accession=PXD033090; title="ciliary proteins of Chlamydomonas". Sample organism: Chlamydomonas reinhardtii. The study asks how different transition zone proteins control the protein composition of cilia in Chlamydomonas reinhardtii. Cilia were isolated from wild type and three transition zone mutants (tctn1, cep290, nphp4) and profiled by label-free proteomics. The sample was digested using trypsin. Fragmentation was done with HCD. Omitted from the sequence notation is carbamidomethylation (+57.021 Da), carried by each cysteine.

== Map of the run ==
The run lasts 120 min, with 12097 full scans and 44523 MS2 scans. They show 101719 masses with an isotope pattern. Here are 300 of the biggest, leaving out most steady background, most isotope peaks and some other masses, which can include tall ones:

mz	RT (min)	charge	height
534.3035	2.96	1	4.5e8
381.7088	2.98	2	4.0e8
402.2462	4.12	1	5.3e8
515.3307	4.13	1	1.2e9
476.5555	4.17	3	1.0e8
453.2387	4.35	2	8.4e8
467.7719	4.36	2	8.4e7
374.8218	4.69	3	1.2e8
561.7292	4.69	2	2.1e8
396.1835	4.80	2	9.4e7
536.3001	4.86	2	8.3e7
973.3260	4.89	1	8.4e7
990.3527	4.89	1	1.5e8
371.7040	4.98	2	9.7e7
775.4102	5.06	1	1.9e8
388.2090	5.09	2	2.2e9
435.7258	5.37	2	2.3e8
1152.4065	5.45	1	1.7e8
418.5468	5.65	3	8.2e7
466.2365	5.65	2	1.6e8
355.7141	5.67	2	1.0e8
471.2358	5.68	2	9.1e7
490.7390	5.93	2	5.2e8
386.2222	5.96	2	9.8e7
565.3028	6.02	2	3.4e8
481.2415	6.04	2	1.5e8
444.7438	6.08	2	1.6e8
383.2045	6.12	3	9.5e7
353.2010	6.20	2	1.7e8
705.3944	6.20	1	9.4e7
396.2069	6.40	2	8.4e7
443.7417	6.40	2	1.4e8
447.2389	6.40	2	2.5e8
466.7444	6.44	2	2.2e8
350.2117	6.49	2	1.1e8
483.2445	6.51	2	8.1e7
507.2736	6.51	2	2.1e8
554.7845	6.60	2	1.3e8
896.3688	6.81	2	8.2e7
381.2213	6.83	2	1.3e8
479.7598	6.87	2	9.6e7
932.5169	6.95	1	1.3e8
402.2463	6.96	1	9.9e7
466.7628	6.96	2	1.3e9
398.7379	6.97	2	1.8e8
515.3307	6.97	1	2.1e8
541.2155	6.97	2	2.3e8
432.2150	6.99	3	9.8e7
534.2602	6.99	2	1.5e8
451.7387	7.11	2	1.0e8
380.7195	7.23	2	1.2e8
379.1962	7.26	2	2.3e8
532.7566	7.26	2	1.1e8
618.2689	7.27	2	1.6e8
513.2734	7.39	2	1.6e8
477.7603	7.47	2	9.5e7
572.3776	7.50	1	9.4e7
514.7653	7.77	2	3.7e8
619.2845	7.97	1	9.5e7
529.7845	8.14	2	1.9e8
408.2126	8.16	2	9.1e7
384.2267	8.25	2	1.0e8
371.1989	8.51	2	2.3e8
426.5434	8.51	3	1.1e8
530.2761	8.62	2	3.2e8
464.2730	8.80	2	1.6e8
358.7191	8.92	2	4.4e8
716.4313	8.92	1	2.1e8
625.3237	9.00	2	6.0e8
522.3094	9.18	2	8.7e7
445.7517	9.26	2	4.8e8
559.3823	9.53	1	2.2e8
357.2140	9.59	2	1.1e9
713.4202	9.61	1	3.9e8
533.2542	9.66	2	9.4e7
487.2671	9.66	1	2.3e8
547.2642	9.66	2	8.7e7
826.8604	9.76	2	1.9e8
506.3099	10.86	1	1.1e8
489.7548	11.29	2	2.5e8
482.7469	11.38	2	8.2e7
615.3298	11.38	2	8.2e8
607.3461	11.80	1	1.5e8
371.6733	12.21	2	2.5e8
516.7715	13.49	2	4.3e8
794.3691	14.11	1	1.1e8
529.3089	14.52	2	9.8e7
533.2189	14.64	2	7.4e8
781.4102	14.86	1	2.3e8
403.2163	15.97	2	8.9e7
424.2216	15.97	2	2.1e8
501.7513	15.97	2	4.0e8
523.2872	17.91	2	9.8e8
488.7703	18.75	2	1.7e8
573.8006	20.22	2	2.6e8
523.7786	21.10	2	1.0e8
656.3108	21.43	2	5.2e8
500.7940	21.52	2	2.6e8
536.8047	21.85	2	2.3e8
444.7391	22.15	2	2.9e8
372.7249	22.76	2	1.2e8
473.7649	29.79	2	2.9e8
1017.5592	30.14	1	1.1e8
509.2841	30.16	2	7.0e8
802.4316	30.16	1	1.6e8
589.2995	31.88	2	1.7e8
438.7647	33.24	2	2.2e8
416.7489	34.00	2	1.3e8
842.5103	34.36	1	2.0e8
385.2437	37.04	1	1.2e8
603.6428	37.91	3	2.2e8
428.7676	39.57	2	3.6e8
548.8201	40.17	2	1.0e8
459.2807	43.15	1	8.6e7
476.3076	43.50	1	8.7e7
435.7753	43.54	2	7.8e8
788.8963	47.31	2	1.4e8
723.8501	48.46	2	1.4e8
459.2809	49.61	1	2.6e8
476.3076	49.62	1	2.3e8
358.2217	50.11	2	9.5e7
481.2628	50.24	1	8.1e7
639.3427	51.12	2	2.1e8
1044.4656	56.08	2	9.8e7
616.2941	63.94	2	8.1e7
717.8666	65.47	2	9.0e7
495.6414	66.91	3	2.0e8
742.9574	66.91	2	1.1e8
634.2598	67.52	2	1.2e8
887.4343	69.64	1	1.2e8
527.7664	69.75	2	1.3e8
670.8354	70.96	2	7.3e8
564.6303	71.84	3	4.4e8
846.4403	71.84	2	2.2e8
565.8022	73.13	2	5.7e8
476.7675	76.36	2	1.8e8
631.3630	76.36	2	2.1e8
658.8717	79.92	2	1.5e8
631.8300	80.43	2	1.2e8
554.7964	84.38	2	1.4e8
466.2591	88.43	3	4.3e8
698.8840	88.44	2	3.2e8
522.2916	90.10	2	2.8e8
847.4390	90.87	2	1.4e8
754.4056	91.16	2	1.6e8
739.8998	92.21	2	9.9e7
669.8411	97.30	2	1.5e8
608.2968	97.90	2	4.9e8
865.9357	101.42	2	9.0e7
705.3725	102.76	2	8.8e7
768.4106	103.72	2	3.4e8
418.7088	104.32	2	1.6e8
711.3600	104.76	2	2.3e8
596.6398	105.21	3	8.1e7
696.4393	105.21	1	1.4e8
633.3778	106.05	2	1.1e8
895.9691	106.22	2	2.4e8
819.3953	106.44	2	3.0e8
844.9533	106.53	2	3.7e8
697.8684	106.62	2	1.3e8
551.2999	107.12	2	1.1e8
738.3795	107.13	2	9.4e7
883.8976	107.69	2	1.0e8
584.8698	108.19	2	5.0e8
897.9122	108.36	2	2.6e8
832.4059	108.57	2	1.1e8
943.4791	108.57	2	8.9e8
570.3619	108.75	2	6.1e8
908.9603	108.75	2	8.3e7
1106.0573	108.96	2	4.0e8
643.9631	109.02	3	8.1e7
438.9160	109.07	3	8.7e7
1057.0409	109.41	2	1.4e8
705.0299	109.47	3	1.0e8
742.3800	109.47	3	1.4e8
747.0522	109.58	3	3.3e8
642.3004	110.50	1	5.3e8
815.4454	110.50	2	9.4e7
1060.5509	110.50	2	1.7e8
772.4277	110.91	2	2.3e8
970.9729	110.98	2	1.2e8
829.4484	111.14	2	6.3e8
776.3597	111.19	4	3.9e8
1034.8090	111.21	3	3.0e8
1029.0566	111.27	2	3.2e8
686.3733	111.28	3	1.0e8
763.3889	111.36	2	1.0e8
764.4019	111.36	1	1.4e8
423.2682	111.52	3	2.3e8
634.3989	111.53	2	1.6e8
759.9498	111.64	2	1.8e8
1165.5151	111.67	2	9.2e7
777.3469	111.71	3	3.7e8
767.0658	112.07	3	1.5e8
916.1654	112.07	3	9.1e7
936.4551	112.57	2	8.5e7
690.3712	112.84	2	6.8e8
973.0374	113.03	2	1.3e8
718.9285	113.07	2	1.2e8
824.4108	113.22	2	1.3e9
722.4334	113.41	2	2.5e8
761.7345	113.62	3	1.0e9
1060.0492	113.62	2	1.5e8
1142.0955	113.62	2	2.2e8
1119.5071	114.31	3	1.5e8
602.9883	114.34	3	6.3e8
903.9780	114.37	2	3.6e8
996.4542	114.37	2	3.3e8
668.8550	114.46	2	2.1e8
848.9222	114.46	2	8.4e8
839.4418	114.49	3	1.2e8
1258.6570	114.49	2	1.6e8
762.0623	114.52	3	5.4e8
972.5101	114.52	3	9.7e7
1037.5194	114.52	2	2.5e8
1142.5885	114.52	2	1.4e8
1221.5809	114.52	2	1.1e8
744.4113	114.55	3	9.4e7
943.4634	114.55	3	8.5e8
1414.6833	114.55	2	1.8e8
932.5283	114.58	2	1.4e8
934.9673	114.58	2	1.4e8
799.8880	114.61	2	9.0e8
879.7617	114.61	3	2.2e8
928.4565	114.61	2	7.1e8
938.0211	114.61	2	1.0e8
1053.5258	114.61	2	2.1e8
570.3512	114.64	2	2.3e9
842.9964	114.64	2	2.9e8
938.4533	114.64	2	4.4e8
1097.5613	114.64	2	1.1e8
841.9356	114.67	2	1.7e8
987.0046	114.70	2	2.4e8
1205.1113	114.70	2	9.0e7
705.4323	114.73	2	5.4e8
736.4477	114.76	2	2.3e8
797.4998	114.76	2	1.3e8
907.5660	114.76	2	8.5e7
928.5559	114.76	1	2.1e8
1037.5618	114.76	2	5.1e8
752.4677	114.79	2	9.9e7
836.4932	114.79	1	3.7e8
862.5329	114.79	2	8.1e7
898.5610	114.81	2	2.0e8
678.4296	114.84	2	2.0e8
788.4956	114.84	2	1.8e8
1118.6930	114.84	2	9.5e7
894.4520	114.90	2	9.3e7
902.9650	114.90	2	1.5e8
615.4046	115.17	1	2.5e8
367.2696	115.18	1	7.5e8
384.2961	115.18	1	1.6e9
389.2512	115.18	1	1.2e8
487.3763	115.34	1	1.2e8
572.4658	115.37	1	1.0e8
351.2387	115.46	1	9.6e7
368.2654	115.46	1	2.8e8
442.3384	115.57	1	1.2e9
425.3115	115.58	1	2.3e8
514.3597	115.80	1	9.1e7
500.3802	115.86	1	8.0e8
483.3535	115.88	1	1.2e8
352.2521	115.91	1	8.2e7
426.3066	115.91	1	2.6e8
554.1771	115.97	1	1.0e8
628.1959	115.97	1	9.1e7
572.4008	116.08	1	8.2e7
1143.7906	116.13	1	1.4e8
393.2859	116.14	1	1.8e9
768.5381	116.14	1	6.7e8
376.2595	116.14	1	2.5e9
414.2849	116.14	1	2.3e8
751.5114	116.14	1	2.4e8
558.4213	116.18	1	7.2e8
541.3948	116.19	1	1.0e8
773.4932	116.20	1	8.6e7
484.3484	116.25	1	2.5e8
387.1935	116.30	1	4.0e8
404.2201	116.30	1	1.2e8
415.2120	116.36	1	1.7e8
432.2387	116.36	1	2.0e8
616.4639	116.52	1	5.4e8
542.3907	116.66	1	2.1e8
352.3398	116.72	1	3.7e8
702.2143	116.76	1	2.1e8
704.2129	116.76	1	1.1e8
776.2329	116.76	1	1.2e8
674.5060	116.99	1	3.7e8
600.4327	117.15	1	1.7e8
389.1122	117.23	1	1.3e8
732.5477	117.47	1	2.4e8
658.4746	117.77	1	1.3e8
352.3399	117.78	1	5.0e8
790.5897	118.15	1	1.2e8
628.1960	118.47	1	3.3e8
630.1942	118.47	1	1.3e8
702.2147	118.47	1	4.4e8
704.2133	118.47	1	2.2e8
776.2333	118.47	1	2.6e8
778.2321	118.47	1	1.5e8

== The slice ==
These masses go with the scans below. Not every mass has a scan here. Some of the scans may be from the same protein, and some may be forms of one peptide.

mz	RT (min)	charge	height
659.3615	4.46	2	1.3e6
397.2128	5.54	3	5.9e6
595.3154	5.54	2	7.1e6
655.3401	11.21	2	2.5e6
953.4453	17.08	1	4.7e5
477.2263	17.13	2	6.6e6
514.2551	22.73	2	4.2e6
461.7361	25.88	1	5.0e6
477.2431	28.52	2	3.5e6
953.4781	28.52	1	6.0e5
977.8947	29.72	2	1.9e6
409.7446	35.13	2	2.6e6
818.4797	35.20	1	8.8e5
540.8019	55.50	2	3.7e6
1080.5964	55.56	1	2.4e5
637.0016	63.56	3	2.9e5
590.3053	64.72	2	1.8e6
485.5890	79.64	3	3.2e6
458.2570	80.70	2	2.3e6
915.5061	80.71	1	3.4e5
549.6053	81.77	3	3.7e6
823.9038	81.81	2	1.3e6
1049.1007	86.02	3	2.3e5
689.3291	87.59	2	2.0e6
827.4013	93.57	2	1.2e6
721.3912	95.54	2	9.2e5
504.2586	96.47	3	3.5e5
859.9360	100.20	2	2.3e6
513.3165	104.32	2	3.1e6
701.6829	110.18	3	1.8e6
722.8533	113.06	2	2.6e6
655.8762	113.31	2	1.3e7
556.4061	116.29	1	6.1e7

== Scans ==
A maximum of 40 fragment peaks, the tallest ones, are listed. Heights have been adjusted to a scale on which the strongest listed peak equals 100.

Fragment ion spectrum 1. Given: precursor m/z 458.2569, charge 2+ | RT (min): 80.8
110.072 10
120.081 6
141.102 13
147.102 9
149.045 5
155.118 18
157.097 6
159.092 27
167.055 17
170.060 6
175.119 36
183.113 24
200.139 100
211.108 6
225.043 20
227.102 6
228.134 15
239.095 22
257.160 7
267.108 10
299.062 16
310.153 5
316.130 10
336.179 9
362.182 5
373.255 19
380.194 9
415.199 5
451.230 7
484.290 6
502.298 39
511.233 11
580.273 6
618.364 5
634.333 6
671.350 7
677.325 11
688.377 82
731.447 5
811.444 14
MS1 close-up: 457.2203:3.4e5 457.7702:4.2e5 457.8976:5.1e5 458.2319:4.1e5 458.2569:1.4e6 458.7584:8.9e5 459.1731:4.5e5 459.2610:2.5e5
Leading candidate: NLWEVVR
ID confidence: 99%
Source protein: ABC transporter domain-containing protein (CHLRE_14g618400v5, A0A2K3CXR7)
Matched peaks: 175.119 is y1, 373.255 is y3, 502.298 is y4, 688.377 is y5, 228.134 is b2, 257.160 is y2-NH3, 484.290 is y4-H2O, 671.350 is y5-NH3, 336.179 is y5-NH3 2+, 211.108 is b2-NH3, 200.139 is a2, 316.130 is internal WE, 415.199 is internal WEV, 159.092 is imm. W

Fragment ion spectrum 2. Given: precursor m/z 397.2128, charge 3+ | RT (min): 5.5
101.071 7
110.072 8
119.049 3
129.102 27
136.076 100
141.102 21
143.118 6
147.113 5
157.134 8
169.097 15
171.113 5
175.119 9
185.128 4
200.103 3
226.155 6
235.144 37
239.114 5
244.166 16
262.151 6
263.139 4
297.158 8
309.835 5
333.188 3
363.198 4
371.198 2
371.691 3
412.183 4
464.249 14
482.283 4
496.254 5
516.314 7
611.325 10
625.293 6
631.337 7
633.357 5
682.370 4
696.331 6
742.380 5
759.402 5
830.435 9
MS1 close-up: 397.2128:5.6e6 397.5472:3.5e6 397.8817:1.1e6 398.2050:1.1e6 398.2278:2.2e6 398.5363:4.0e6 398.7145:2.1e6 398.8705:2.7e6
Leading candidate: VYPAQDGSKPK
ID confidence: 99%
Source protein: ABC transporter domain-containing protein (CHLRE_14g618400v5, A0A2K3CXR7)
Matched peaks: 147.113 is y1, 244.166 is y2, 516.314 is y5, 631.337 is y6, 759.402 is y7, 830.435 is y8, 464.249 is y9 2+, 309.835 is y9 3+, 263.139 is b2, 129.102 is y1-H2O, 226.155 is y2-H2O, 742.380 is y7-NH3, 371.198 is y7-H2O 2+, 371.691 is y7-NH3 2+, 235.144 is a2, 141.102 is internal PA-CO, 169.097 is internal PA, 200.103 is internal AQ, 297.158 is internal PAQ, 412.183 is internal PAQD, 101.071 is imm. Q, 136.076 is imm. Y

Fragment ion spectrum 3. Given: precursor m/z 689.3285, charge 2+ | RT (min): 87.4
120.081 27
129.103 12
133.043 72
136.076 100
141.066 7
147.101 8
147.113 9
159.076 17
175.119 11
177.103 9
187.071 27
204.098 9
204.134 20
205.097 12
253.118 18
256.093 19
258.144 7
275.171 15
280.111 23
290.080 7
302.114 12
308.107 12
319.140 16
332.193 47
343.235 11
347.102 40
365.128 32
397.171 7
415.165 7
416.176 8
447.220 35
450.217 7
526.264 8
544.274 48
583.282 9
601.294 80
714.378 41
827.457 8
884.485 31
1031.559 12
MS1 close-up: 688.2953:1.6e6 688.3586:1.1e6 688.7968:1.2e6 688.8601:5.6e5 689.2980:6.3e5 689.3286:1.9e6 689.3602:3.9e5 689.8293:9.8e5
Leading candidate: GECFGLLGPN(+0.98)GAGK
ID confidence: 99%
Source protein: ABC transporter domain-containing protein (CHLRE_14g618400v5, A0A2K3CXR7)
Matched peaks: 147.113 is y1, 204.134 is y2, 275.171 is y3, 332.193 is y4, 447.220 is y5, 544.274 is y6, 601.294 is y7, 714.378 is y8, 827.457 is y9, 884.485 is y10, 1031.559 is y11, 187.071 is b2, 347.102 is b3, 129.103 is y1-H2O, 258.144 is y3-NH3, 159.076 is a2, 177.103 is internal FG-CO, 205.097 is internal FG, 280.111 is internal CF-CO, 290.080 is internal EC, 308.107 is internal CF, 365.128 is internal CFG, 120.081 is imm. F, 133.043 is imm. C(cam)

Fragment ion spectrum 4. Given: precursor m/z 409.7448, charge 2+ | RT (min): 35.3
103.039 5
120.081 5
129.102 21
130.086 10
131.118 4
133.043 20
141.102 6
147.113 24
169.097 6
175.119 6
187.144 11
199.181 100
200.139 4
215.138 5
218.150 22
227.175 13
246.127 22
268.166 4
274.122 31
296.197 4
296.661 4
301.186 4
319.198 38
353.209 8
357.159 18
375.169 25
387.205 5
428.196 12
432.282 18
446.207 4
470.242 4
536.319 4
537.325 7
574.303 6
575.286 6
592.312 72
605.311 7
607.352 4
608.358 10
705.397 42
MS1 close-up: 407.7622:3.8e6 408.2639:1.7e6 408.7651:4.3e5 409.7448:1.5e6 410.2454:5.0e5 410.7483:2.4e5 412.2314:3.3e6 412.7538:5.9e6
Leading candidate: LLCLTAK
ID confidence: 99%
Source protein: Serine/threonine-protein phosphatase (CHLRE_06g292550v5, Q9XGU3)
Matched peaks: 147.113 is y1, 218.150 is y2, 319.198 is y3, 432.282 is y4, 592.312 is y5, 296.661 is y5 2+, 705.397 is y6, 227.175 is b2, 387.205 is b3, 129.102 is y1-H2O, 130.086 is y1-NH3, 200.139 is y2-H2O, 301.186 is y3-H2O, 574.303 is y5-H2O, 575.286 is y5-NH3, 199.181 is a2, 187.144 is internal LT-CO, 215.138 is internal LT, 246.127 is internal LC-CO, 274.122 is internal LC, 357.159 is internal CLT-H2O, 375.169 is internal CLT, 446.207 is internal CLTA, 133.043 is imm. C(cam)

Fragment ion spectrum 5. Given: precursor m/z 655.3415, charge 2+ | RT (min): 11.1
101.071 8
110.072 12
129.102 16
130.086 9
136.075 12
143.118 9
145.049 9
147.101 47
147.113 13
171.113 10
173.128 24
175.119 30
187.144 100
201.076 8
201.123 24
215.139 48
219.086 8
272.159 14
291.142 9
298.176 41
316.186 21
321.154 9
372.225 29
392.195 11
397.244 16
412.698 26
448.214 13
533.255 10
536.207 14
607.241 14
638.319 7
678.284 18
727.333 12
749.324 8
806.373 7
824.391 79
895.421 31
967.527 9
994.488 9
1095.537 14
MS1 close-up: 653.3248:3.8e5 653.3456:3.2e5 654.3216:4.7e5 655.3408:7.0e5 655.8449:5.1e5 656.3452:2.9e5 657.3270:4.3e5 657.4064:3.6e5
Leading candidate: TLTVAPGHEDAAK
ID confidence: 99%
Source protein: ABC transporter domain-containing protein (CHLRE_14g618400v5, A0A2K3CXR7)
Matched peaks: 147.113 is y1, 533.255 is y5, 727.333 is y7, 824.391 is y8, 412.698 is y8 2+, 895.421 is y9, 448.214 is y9 2+, 994.488 is y10, 1095.537 is y11, 215.139 is b2, 316.186 is b3, 129.102 is y1-H2O, 130.086 is y1-NH3, 201.123 is y2-NH3, 272.159 is y3-NH3, 806.373 is y8-H2O, 298.176 is b3-H2O, 397.244 is b4-H2O, 187.144 is a2, 143.118 is internal VA-CO, 171.113 is internal VA, 536.207 is internal PGHED, 607.241 is internal PGHEDA, 110.072 is imm. H

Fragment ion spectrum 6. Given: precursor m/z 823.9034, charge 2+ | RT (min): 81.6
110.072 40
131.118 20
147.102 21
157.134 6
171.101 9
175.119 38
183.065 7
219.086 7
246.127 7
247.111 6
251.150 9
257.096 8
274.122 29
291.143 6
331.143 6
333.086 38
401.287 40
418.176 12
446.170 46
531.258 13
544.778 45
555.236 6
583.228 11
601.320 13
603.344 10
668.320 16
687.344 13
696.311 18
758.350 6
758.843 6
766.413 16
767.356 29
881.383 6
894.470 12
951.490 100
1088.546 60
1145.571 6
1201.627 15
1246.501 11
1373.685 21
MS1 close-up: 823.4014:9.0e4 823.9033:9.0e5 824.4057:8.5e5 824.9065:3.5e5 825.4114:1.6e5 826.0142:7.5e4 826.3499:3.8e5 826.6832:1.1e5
Leading candidate: ICGDIHGQYSDLLR
ID confidence: 99%
Source protein: Serine/threonine-protein phosphatase (CHLRE_06g292550v5, Q9XGU3)
Matched peaks: 175.119 is y1, 401.287 is y3, 603.344 is y5, 766.413 is y6, 894.470 is y7, 951.490 is y8, 1088.546 is y9, 544.778 is y9 2+, 1201.627 is y10, 601.320 is y10 2+, 1373.685 is y12, 687.344 is y12 2+, 767.356 is y13 2+, 274.122 is b2, 331.143 is b3, 446.170 is b4, 696.311 is b6, 758.350 is y13-H2O 2+, 758.843 is y13-NH3 2+, 246.127 is a2, 418.176 is a4, 668.320 is a6, 251.150 is internal IH, 333.086 is internal CGD, 110.072 is imm. H

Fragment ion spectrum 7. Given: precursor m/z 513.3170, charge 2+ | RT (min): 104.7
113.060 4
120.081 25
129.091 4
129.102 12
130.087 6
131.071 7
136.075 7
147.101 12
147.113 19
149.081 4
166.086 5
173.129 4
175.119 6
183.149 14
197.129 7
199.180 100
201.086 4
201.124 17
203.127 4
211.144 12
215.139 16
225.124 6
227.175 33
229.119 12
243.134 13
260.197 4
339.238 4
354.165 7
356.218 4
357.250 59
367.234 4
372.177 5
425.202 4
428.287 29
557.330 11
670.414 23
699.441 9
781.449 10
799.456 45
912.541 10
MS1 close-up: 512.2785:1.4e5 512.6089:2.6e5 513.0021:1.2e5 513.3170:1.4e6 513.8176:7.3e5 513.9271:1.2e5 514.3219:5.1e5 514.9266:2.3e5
Leading candidate: LLELEAPIK
ID confidence: 99%
Source protein: Serine/threonine-protein phosphatase (CHLRE_06g292550v5, Q9XGU3)
Matched peaks: 147.113 is y1, 260.197 is y2, 357.250 is y3, 428.287 is y4, 557.330 is y5, 670.414 is y6, 799.456 is y7, 912.541 is y8, 227.175 is b2, 356.218 is b3, 129.102 is y1-H2O, 130.087 is y1-NH3, 339.238 is y3-H2O, 781.449 is y7-H2O, 199.180 is a2, 183.149 is internal PI-CO, 201.086 is internal EA, 211.144 is internal PI, 215.139 is internal LE-CO, 225.124 is internal LE-H2O, 243.134 is internal LE, 354.165 is internal ELE-H2O, 372.177 is internal ELE

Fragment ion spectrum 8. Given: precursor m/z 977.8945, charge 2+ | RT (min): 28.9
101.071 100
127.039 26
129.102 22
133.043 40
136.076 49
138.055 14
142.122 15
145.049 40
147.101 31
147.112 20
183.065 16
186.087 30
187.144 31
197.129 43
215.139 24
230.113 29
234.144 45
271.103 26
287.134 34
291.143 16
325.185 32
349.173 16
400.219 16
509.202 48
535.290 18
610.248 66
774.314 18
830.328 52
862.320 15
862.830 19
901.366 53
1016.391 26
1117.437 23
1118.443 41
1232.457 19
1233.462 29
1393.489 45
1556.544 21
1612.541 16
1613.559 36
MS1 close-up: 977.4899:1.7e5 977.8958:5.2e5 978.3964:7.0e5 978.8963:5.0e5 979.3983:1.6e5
Leading candidate: LTQGYCDTDAGYTCDSK
ID confidence: 99%
Source protein: ABC transporter domain-containing protein (CHLRE_14g618400v5, A0A2K3CXR7)
Matched peaks: 147.112 is y1, 234.144 is y2, 349.173 is y3, 509.202 is y4, 610.248 is y5, 830.328 is y7, 901.366 is y8, 1016.391 is y9, 1117.437 is y10, 1232.457 is y11, 215.139 is b2, 400.219 is b4, 129.102 is y1-H2O, 862.320 is y15-NH3 2+, 197.129 is b2-H2O, 325.185 is b3-H2O, 187.144 is a2, 186.087 is internal QG, 230.113 is internal TQ, 287.134 is internal TQG, 101.071 is imm. Q, 133.043 is imm. C(cam), 136.076 is imm. Y, 1233.462 is y11 M+1

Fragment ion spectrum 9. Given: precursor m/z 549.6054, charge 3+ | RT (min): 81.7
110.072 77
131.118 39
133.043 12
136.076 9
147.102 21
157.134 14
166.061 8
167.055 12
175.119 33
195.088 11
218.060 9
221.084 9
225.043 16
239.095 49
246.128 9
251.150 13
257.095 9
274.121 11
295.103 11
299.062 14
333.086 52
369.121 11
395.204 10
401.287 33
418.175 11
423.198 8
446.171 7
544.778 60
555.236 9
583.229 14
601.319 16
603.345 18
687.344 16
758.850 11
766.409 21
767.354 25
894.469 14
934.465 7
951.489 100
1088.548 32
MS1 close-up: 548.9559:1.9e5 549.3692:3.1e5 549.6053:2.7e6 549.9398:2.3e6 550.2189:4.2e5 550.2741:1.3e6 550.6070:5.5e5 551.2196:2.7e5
Same neutral mass as scan 6, at another charge and at about the same time. The peaks in common include that scan's y6, y7, y8, y9, y9 2+, y10 2+, y12 2+ and y13 2+.
Leading candidate: ICGDIHGQYSDLLR
ID confidence: 99%
Source protein: Serine/threonine-protein phosphatase (CHLRE_06g292550v5, Q9XGU3)
Matched peaks: 175.119 is y1, 401.287 is y3, 603.345 is y5, 766.409 is y6, 894.469 is y7, 951.489 is y8, 1088.548 is y9, 544.778 is y9 2+, 601.319 is y10 2+, 687.344 is y12 2+, 767.354 is y13 2+, 274.121 is b2, 446.171 is b4, 934.465 is y8-NH3, 758.850 is y13-NH3 2+, 246.128 is a2, 418.175 is a4, 195.088 is internal HG, 218.060 is internal CG, 251.150 is internal IH, 333.086 is internal CGD, 423.198 is internal GDIH, 110.072 is imm. H, 133.043 is imm. C(cam), 136.076 is imm. Y

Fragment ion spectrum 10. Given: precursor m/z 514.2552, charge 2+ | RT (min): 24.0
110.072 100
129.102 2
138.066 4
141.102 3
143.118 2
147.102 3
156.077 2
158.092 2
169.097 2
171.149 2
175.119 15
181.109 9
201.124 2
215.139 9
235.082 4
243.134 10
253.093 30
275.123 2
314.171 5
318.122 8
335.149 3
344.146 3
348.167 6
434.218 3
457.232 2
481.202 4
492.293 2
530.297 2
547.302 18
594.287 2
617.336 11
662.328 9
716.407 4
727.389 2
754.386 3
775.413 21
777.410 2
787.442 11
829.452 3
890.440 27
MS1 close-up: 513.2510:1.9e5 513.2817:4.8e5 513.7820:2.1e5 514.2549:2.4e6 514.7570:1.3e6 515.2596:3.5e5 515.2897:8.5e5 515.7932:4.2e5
Leading candidate: HDLDLVCR
ID confidence: 99%
Source protein: Serine/threonine-protein phosphatase (CHLRE_06g292550v5, Q9XGU3)
Matched peaks: 175.119 is y1, 335.149 is y2, 434.218 is y3, 547.302 is y4, 662.328 is y5, 775.413 is y6, 890.440 is y7, 253.093 is b2, 481.202 is b4, 594.287 is b5, 158.092 is y1-NH3, 318.122 is y2-NH3, 235.082 is b2-H2O, 348.167 is b3-H2O, 344.146 is internal DLD, 457.232 is internal DLDL, 110.072 is imm. H

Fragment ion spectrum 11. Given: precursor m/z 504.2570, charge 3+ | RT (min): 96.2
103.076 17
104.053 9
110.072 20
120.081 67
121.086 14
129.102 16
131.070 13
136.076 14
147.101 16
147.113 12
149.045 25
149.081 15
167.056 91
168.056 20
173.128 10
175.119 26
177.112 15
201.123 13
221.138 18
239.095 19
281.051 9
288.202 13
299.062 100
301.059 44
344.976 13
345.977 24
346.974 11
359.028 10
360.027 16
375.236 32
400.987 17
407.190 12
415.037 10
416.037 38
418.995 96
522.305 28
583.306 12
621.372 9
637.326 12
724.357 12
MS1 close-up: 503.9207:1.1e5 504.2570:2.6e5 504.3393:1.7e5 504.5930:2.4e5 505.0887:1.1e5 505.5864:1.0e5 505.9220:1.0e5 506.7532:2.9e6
Leading candidate: not identified

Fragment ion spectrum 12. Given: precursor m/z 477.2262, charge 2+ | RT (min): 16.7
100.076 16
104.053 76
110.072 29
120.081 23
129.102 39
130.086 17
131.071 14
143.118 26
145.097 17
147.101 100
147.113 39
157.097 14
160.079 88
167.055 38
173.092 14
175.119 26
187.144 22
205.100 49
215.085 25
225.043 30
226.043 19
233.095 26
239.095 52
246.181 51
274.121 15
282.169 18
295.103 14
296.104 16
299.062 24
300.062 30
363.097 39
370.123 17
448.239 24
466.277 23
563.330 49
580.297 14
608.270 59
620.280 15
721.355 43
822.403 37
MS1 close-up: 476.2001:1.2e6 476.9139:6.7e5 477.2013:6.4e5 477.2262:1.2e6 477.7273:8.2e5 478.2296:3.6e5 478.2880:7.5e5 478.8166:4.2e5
Leading candidate: MTICSDVK
ID confidence: 99%
Source protein: ABC transporter domain-containing protein (CHLRE_14g618400v5, A0A2K3CXR7)
Matched peaks: 147.113 is y1, 246.181 is y2, 448.239 is y4, 608.270 is y5, 721.355 is y6, 822.403 is y7, 233.095 is b2, 129.102 is y1-H2O, 130.086 is y1-NH3, 215.085 is b2-H2O, 205.100 is a2, 363.097 is internal CSD, 104.053 is imm. M

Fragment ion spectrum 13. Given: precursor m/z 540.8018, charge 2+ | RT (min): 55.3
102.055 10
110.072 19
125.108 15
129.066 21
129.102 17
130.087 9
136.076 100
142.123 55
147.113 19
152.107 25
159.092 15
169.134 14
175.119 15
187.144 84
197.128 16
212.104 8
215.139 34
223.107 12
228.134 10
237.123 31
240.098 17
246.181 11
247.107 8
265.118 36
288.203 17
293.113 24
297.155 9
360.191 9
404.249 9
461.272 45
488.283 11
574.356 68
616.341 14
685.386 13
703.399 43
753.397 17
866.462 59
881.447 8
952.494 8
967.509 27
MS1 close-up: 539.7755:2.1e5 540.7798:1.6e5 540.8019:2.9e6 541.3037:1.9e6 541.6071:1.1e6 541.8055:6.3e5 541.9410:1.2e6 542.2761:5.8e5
Leading candidate: LTYELGGTVK
ID confidence: 99%
Source protein: ABC transporter domain-containing protein (CHLRE_14g618400v5, A0A2K3CXR7)
Matched peaks: 147.113 is y1, 246.181 is y2, 404.249 is y4, 461.272 is y5, 574.356 is y6, 703.399 is y7, 866.462 is y8, 967.509 is y9, 215.139 is b2, 129.102 is y1-H2O, 130.087 is y1-NH3, 685.386 is y7-H2O, 197.128 is b2-H2O, 360.191 is b3-H2O, 187.144 is a2, 228.134 is internal LGG, 237.123 is internal TY-CO, 247.107 is internal TY-H2O, 265.118 is internal TY, 293.113 is internal YE, 102.055 is imm. E, 136.076 is imm. Y

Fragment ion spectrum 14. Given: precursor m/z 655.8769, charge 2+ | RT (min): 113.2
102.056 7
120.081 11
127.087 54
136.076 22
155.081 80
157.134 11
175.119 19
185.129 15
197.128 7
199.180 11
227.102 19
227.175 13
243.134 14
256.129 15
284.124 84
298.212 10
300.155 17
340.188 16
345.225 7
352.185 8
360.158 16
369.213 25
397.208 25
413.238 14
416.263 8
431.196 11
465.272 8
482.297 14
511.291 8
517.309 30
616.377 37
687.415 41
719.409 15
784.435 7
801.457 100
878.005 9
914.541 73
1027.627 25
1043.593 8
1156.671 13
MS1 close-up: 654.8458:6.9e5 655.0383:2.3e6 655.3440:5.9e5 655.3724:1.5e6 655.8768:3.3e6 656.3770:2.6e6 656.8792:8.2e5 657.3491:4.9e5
Leading candidate: GPELLNAVTAGLR
ID confidence: 99%
Source protein: ABC transporter domain-containing protein (CHLRE_14g618400v5, A0A2K3CXR7)
Matched peaks: 175.119 is y1, 345.225 is y3, 416.263 is y4, 517.309 is y5, 616.377 is y6, 687.415 is y7, 801.457 is y8, 914.541 is y9, 1027.627 is y10, 1156.671 is y11, 155.081 is b2, 284.124 is b3, 397.208 is b4, 784.435 is y8-NH3, 127.087 is a2, 256.129 is a3, 369.213 is a4, 199.180 is internal LL-CO, 227.102 is internal PE, 227.175 is internal LL, 243.134 is internal EL, 340.188 is internal PEL, 102.056 is imm. E

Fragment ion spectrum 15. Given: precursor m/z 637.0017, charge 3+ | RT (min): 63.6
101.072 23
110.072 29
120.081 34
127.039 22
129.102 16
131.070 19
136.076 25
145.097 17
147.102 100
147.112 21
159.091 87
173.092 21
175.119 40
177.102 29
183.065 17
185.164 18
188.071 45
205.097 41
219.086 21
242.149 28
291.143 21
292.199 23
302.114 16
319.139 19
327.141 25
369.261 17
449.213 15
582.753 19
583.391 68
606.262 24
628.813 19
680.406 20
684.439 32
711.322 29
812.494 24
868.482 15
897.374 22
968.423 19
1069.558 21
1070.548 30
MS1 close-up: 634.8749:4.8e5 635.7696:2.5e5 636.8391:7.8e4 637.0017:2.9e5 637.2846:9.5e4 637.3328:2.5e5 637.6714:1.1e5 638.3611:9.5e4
Leading candidate: VEHM(+15.99)PESVATQTPIVVR
ID confidence: 80%
Alternative assignments: something else (20%)
Source protein: ABC transporter domain-containing protein (CHLRE_14g618400v5, A0A2K3CXR7), if the peptide is right
Matched peaks: 175.119 is y1, 583.391 is y5, 292.199 is y5 2+, 684.439 is y6, 812.494 is y7, 449.213 is b4-CH4SO, 101.072 is imm. Q, 110.072 is imm. H

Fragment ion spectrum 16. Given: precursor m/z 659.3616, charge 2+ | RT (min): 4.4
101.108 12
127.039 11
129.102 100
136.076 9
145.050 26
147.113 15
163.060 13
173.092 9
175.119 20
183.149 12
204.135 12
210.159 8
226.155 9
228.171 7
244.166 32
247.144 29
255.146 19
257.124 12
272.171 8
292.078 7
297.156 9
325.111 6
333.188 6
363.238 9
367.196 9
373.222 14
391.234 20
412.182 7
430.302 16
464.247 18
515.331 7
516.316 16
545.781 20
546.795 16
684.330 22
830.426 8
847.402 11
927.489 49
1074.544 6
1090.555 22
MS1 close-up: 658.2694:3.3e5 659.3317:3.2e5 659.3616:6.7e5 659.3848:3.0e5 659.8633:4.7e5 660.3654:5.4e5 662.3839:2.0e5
Against scan 2, this peptide measures about 128.09 Da heavier. Recurring here: that scan's y1, y2, y5, y8 and y9 2+. Moved by the same mass: that scan's b2 to 391.234 (b3 here).
Leading candidate: KVYPAQDGSKPK
ID confidence: 99%
Source protein: ABC transporter domain-containing protein (CHLRE_14g618400v5, A0A2K3CXR7)
Matched peaks: 147.113 is y1, 244.166 is y2, 516.316 is y5, 830.426 is y8, 927.489 is y9, 464.247 is y9 2+, 1090.555 is y10, 545.781 is y10 2+, 228.171 is b2, 391.234 is b3, 1074.544 is b10, 129.102 is y1-H2O, 226.155 is y2-H2O, 210.159 is b2-H2O, 373.222 is b3-H2O, 101.108 is a1, 363.238 is a3, 297.156 is internal PAQ, 412.182 is internal PAQD, 136.076 is imm. Y

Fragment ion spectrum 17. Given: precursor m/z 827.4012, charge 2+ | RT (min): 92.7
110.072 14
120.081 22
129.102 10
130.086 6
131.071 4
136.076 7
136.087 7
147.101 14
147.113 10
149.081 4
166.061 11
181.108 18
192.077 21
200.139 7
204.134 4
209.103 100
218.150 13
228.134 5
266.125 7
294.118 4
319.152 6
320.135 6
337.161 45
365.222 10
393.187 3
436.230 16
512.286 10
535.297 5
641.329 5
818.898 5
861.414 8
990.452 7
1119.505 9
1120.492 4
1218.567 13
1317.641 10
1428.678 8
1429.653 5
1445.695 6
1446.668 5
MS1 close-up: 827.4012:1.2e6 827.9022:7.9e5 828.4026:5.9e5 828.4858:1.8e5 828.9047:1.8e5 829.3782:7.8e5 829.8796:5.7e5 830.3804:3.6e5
Leading candidate: AHQVVEEGYEFFAK
ID confidence: 99%
Source protein: Serine/threonine-protein phosphatase (CHLRE_06g292550v5, Q9XGU3)
Matched peaks: 147.113 is y1, 218.150 is y2, 365.222 is y3, 512.286 is y4, 641.329 is y5, 861.414 is y7, 990.452 is y8, 1119.505 is y9, 1218.567 is y10, 1317.641 is y11, 1445.695 is y12, 209.103 is b2, 337.161 is b3, 436.230 is b4, 535.297 is b5, 129.102 is y1-H2O, 130.086 is y1-NH3, 200.139 is y2-H2O, 1428.678 is y12-NH3, 319.152 is b3-H2O, 320.135 is b3-NH3, 181.108 is a2, 228.134 is internal QV, 266.125 is internal HQ, 110.072 is imm. H, 120.081 is imm. F, 136.076 is imm. Y

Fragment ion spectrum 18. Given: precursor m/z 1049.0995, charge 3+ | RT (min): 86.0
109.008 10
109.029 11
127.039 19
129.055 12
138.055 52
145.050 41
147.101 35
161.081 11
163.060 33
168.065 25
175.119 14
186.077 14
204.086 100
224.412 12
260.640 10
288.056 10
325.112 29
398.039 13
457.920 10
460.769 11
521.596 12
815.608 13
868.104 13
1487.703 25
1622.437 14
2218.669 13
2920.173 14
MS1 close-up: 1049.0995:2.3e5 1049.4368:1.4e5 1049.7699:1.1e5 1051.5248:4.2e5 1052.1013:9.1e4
Leading candidate: unassigned

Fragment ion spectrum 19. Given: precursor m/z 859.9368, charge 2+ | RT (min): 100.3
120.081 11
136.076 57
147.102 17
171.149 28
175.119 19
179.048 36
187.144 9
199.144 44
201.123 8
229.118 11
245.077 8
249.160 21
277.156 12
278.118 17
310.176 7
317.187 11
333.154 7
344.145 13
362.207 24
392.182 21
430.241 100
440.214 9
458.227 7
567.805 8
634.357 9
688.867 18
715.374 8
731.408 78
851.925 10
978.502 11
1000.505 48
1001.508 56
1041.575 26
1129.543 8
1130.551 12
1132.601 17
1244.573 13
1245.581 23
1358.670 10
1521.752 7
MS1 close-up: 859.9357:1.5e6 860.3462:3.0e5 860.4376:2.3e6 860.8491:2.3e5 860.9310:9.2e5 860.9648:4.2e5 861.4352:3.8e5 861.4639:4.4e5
Leading candidate: VVYLDEPSTGLDPASR
ID confidence: 99%
Source protein: ABC transporter domain-containing protein (CHLRE_14g618400v5, A0A2K3CXR7)
Matched peaks: 175.119 is y1, 430.241 is y4, 715.374 is y7, 1000.505 is y10, 1129.543 is y11, 1244.573 is y12, 199.144 is b2, 362.207 is b3, 171.149 is a2, 201.123 is internal LD-CO, 229.118 is internal LD, 245.077 is internal DE, 249.160 is internal YL-CO, 277.156 is internal YL, 392.182 is internal YLD, 136.076 is imm. Y, 1001.508 is y10 M+1

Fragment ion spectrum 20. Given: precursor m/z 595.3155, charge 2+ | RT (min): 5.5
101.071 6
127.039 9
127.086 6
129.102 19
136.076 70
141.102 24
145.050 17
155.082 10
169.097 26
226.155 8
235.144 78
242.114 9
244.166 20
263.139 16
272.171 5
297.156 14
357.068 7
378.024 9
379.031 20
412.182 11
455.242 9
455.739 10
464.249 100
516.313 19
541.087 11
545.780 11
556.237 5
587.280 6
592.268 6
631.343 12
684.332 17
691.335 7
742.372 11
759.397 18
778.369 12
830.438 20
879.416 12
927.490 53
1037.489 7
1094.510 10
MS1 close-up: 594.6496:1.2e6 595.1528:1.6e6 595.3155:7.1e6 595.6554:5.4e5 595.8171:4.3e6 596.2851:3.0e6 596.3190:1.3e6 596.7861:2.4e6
The same neutral mass as scan 2, at another charge and at about the same time. Recurring here: that scan's b2, y2, y5, y6, y7, y8 and y9 2+.
Leading candidate: VYPAQDGSKPK
ID confidence: 99%
Source protein: ABC transporter domain-containing protein (CHLRE_14g618400v5, A0A2K3CXR7)
Matched peaks: 244.166 is y2, 516.313 is y5, 631.343 is y6, 759.397 is y7, 830.438 is y8, 927.490 is y9, 464.249 is y9 2+, 545.780 is y10 2+, 263.139 is b2, 129.102 is y1-H2O, 226.155 is y2-H2O, 742.372 is y7-NH3, 455.242 is y9-H2O 2+, 455.739 is y9-NH3 2+, 235.144 is a2, 141.102 is internal PA-CO, 169.097 is internal PA, 297.156 is internal PAQ, 412.182 is internal PAQD, 556.237 is internal PAQDGS, 101.071 is imm. Q, 136.076 is imm. Y

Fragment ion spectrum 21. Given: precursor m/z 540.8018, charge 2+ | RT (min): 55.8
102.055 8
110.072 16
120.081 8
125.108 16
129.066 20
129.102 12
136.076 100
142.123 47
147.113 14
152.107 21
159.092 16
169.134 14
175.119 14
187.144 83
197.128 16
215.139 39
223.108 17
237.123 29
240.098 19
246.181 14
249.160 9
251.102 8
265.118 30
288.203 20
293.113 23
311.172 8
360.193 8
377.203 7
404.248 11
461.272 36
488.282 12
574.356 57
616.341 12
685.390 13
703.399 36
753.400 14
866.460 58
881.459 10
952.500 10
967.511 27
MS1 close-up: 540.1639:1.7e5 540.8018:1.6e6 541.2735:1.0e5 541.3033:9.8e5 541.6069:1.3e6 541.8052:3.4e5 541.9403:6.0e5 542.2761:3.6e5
Same precursor as scan 13. The peaks in common include that scan's y1, y2, y4, y5, y6, y7, y8 and y9.
Leading candidate: LTYELGGTVK
ID confidence: 99%
Source protein: ABC transporter domain-containing protein (CHLRE_14g618400v5, A0A2K3CXR7)
Matched peaks: 147.113 is y1, 246.181 is y2, 404.248 is y4, 461.272 is y5, 574.356 is y6, 703.399 is y7, 866.460 is y8, 967.511 is y9, 215.139 is b2, 129.102 is y1-H2O, 685.390 is y7-H2O, 197.128 is b2-H2O, 360.193 is b3-H2O, 187.144 is a2, 237.123 is internal TY-CO, 265.118 is internal TY, 293.113 is internal YE, 102.055 is imm. E, 136.076 is imm. Y

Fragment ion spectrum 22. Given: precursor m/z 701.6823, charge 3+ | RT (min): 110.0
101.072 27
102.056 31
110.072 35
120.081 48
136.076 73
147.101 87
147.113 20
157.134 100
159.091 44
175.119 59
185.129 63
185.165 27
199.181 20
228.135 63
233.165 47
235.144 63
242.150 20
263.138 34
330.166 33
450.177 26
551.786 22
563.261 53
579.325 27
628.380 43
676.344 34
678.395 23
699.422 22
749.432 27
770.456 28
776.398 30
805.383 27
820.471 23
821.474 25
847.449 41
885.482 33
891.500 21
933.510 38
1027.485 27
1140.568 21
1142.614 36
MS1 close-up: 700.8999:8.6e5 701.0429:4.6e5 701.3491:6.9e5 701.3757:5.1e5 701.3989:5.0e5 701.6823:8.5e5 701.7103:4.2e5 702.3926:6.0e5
Leading candidate: AIILTTHSMEEAEILCDR with an M+1 precursor
ID confidence: 90%
Source protein: ABC transporter domain-containing protein (CHLRE_14g618400v5, A0A2K3CXR7)
Matched peaks: 175.119 is y1, 450.177 is y3, 563.261 is y4, 676.344 is y5, 805.383 is y6, 185.129 is b2, 330.166 is y5-NH3 2+, 157.134 is a2, 102.056 is imm. E, 110.072 is imm. H

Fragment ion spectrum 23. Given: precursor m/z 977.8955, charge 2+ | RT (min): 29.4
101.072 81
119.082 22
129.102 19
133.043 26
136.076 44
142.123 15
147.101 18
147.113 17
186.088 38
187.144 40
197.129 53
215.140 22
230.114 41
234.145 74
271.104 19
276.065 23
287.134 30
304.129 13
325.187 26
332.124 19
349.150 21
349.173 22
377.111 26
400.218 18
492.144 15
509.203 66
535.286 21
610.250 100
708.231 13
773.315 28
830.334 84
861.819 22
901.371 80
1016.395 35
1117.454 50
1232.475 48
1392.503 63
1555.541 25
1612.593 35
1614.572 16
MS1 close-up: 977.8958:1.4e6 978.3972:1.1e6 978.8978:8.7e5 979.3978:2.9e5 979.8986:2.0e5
Same precursor as scan 8. The peaks in common include scan 8's y3, y4, y5, y7, y8, y9, y10 and y11.
Leading candidate: LTQGYCDTDAGYTCDSK
ID confidence: 99%
Source protein: ABC transporter domain-containing protein (CHLRE_14g618400v5, A0A2K3CXR7)
Matched peaks: 147.113 is y1, 234.145 is y2, 349.173 is y3, 509.203 is y4, 610.250 is y5, 773.315 is y6, 830.334 is y7, 901.371 is y8, 1016.395 is y9, 1117.454 is y10, 1232.475 is y11, 1392.503 is y12, 1612.593 is y14, 215.140 is b2, 400.218 is b4, 129.102 is y1-H2O, 861.819 is y15-H2O 2+, 197.129 is b2-H2O, 325.187 is b3-H2O, 187.144 is a2, 186.088 is internal QG, 230.114 is internal TQ, 276.065 is internal CD, 287.134 is internal TQG, 349.150 is internal QGY, 377.111 is internal CDT, 101.072 is imm. Q, 133.043 is imm. C(cam), 136.076 is imm. Y

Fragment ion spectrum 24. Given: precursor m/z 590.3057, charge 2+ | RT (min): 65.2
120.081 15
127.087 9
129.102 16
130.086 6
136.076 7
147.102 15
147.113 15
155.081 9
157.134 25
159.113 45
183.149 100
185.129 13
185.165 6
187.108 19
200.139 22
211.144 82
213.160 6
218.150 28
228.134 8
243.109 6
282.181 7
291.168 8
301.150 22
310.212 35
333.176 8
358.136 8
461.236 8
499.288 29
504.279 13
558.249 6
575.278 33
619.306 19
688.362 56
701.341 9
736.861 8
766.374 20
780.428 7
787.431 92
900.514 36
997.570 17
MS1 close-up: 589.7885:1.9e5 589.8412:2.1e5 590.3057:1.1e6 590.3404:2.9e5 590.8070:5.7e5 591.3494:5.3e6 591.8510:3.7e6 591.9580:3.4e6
Leading candidate: SVNLFN(+0.98)GGVGSK
ID confidence: 99%
Source protein: ABC transporter domain-containing protein (CHLRE_14g618400v5, A0A2K3CXR7)
Matched peaks: 147.113 is y1, 291.168 is y3, 504.279 is y6, 619.306 is y7, 766.374 is y8, 187.108 is b2, 301.150 is b3, 129.102 is y1-H2O, 130.086 is y1-NH3, 159.113 is a2, 120.081 is imm. F

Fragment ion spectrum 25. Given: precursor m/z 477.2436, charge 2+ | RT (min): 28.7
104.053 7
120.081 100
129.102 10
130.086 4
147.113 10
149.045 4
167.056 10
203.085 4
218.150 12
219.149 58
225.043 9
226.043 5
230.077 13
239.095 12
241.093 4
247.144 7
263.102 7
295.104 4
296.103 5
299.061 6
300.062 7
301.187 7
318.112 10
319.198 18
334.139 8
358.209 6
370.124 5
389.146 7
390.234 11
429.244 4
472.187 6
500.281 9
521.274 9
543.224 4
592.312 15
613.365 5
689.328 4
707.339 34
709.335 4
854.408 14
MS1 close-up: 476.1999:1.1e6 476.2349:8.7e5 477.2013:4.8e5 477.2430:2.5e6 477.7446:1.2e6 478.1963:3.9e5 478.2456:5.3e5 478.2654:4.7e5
Leading candidate: VFDAMATAK
ID confidence: 99%
Source protein: ABC transporter domain-containing protein (CHLRE_14g618400v5, A0A2K3CXR7)
Matched peaks: 147.113 is y1, 218.150 is y2, 319.198 is y3, 390.234 is y4, 521.274 is y5, 592.312 is y6, 707.339 is y7, 854.408 is y8, 247.144 is b2, 129.102 is y1-H2O, 130.086 is y1-NH3, 301.187 is y3-H2O, 689.328 is y7-H2O, 219.149 is a2, 203.085 is internal AM, 263.102 is internal FD, 318.112 is internal DAM, 334.139 is internal FDA, 389.146 is internal DAMA, 104.053 is imm. M, 120.081 is imm. F

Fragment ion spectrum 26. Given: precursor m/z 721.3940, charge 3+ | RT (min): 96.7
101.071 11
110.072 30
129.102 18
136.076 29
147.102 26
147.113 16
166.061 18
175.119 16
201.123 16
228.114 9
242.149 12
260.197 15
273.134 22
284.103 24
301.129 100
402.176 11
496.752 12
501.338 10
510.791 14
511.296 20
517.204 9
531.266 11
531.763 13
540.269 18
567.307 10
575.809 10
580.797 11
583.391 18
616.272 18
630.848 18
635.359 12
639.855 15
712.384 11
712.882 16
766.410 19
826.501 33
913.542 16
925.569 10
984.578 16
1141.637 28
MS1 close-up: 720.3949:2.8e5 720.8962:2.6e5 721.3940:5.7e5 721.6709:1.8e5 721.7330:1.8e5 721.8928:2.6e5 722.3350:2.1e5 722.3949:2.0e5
Leading candidate: LRVEHMPESVATQTPIVVR
ID confidence: 90%
Source protein: ABC transporter domain-containing protein (CHLRE_14g618400v5, A0A2K3CXR7)
Matched peaks: 175.119 is y1, 583.391 is y5, 913.542 is y8, 984.578 is y9, 635.359 is b5, 766.410 is b6, 496.752 is b8 2+, 540.269 is b9 2+, 531.266 is b9-H2O 2+, 531.763 is b9-NH3 2+, 580.797 is b10-H2O 2+, 101.071 is imm. Q, 110.072 is imm. H
Apparently also in the isolation window: YHTDVPEVLQLK, charge 2, m/z 721.39; its peaks: 147.113 is y1, 260.197 is y2, 301.129 is b2, 402.176 is b3, 501.338 is y4, 517.204 is b4, 616.272 is b5, 826.501 is y7, 925.569 is y8, 1141.637 is y10

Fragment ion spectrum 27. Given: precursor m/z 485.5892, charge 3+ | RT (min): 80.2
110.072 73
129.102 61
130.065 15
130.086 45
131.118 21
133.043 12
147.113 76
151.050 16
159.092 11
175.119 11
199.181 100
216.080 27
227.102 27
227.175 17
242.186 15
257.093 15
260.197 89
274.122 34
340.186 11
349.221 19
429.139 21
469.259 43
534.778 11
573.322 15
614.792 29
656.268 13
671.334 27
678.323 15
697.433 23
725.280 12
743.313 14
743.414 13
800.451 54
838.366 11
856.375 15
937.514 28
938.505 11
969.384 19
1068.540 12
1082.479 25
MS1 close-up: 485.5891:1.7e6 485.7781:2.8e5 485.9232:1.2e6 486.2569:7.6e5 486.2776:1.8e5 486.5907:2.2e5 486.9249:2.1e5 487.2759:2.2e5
Leading candidate: ILCMHGGLSPELK
ID confidence: 99%
Source protein: Serine/threonine-protein phosphatase (CHLRE_06g292550v5, Q9XGU3)
Matched peaks: 147.113 is y1, 260.197 is y2, 573.322 is y5, 800.451 is y8, 937.514 is y9, 469.259 is y9 2+, 1068.540 is y10, 534.778 is y10 2+, 614.792 is y11 2+, 671.334 is y12 2+, 227.175 is b2, 129.102 is y1-H2O, 130.086 is y1-NH3, 242.186 is y2-H2O, 199.181 is a2, 227.102 is internal PE, 274.122 is internal LC, 340.186 is internal PEL, 429.139 is internal CMH, 110.072 is imm. H, 133.043 is imm. C(cam)

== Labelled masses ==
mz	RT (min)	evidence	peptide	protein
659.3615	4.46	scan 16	KVYPAQDGSKPK	ABC transporter domain-containing protein (A0A2K3CXR7)
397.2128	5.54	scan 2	VYPAQDGSKPK	ABC transporter domain-containing protein (A0A2K3CXR7)
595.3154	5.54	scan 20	VYPAQDGSKPK	ABC transporter domain-containing protein (A0A2K3CXR7)
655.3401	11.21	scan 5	TLTVAPGHEDAAK	ABC transporter domain-containing protein (A0A2K3CXR7)
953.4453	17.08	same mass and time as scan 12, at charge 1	MTICSDVK	ABC transporter domain-containing protein (A0A2K3CXR7)
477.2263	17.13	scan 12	MTICSDVK	ABC transporter domain-containing protein (A0A2K3CXR7)
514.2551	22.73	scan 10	HDLDLVCR	Serine/threonine-protein phosphatase (Q9XGU3)
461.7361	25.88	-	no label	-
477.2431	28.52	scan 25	VFDAMATAK	ABC transporter domain-containing protein (A0A2K3CXR7)
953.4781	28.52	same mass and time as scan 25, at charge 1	VFDAMATAK	ABC transporter domain-containing protein (A0A2K3CXR7)
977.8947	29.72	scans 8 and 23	LTQGYCDTDAGYTCDSK	ABC transporter domain-containing protein (A0A2K3CXR7)
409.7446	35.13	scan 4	LLCLTAK	Serine/threonine-protein phosphatase (Q9XGU3)
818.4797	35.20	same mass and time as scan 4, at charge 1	LLCLTAK	Serine/threonine-protein phosphatase (Q9XGU3)
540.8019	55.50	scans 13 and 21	LTYELGGTVK	ABC transporter domain-containing protein (A0A2K3CXR7)
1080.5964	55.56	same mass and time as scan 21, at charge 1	LTYELGGTVK	ABC transporter domain-containing protein (A0A2K3CXR7)
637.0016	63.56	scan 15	VEHM(+15.99)PESVATQTPIVVR (uncertain)	ABC transporter domain-containing protein (A0A2K3CXR7), if the peptide is right
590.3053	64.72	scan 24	SVNLFN(+0.98)GGVGSK	ABC transporter domain-containing protein (A0A2K3CXR7)
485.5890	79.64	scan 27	ILCMHGGLSPELK	Serine/threonine-protein phosphatase (Q9XGU3)
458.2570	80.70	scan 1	NLWEVVR	ABC transporter domain-containing protein (A0A2K3CXR7)
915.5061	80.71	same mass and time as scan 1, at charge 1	NLWEVVR	ABC transporter domain-containing protein (A0A2K3CXR7)
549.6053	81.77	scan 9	ICGDIHGQYSDLLR	Serine/threonine-protein phosphatase (Q9XGU3)
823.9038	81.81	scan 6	ICGDIHGQYSDLLR	Serine/threonine-protein phosphatase (Q9XGU3)
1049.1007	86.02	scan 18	no label	-
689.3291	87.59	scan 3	GECFGLLGPN(+0.98)GAGK	ABC transporter domain-containing protein (A0A2K3CXR7)
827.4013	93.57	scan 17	AHQVVEEGYEFFAK	Serine/threonine-protein phosphatase (Q9XGU3)
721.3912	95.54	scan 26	LRVEHMPESVATQTPIVVR	ABC transporter domain-containing protein (A0A2K3CXR7)
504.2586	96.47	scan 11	no label	-
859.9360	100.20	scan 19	VVYLDEPSTGLDPASR	ABC transporter domain-containing protein (A0A2K3CXR7)
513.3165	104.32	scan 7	LLELEAPIK	Serine/threonine-protein phosphatase (Q9XGU3)
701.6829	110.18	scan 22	AIILTTHSMEEAEILCDR with an M+1 precursor	ABC transporter domain-containing protein (A0A2K3CXR7)
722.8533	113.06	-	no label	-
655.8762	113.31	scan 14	GPELLNAVTAGLR	ABC transporter domain-containing protein (A0A2K3CXR7)
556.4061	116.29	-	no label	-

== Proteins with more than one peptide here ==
- Scans 1, 2, 3, 5, 8, 12, 13, 14, 16, 19, 20, 21, 22, 23, 24, 25 and 26: 14 peptides of ABC transporter domain-containing protein (CHLRE_14g618400v5, A0A2K3CXR7). These scans cover residues 77-93, 291-298, 698-716, 720-731, 744-757, 823-847, 872-887, 889-895, 902-919, 948-960, 972-981 and 994-1002 of its 1034 residues. Scan 15 may belong here too.
- Scans 4, 6, 7, 9, 10, 17 and 27: 6 peptides of Serine/threonine-protein phosphatase (CHLRE_06g292550v5, Q9XGU3). These scans cover residues 34-40, 49-71, 166-178 and 236-257 of its 304 residues.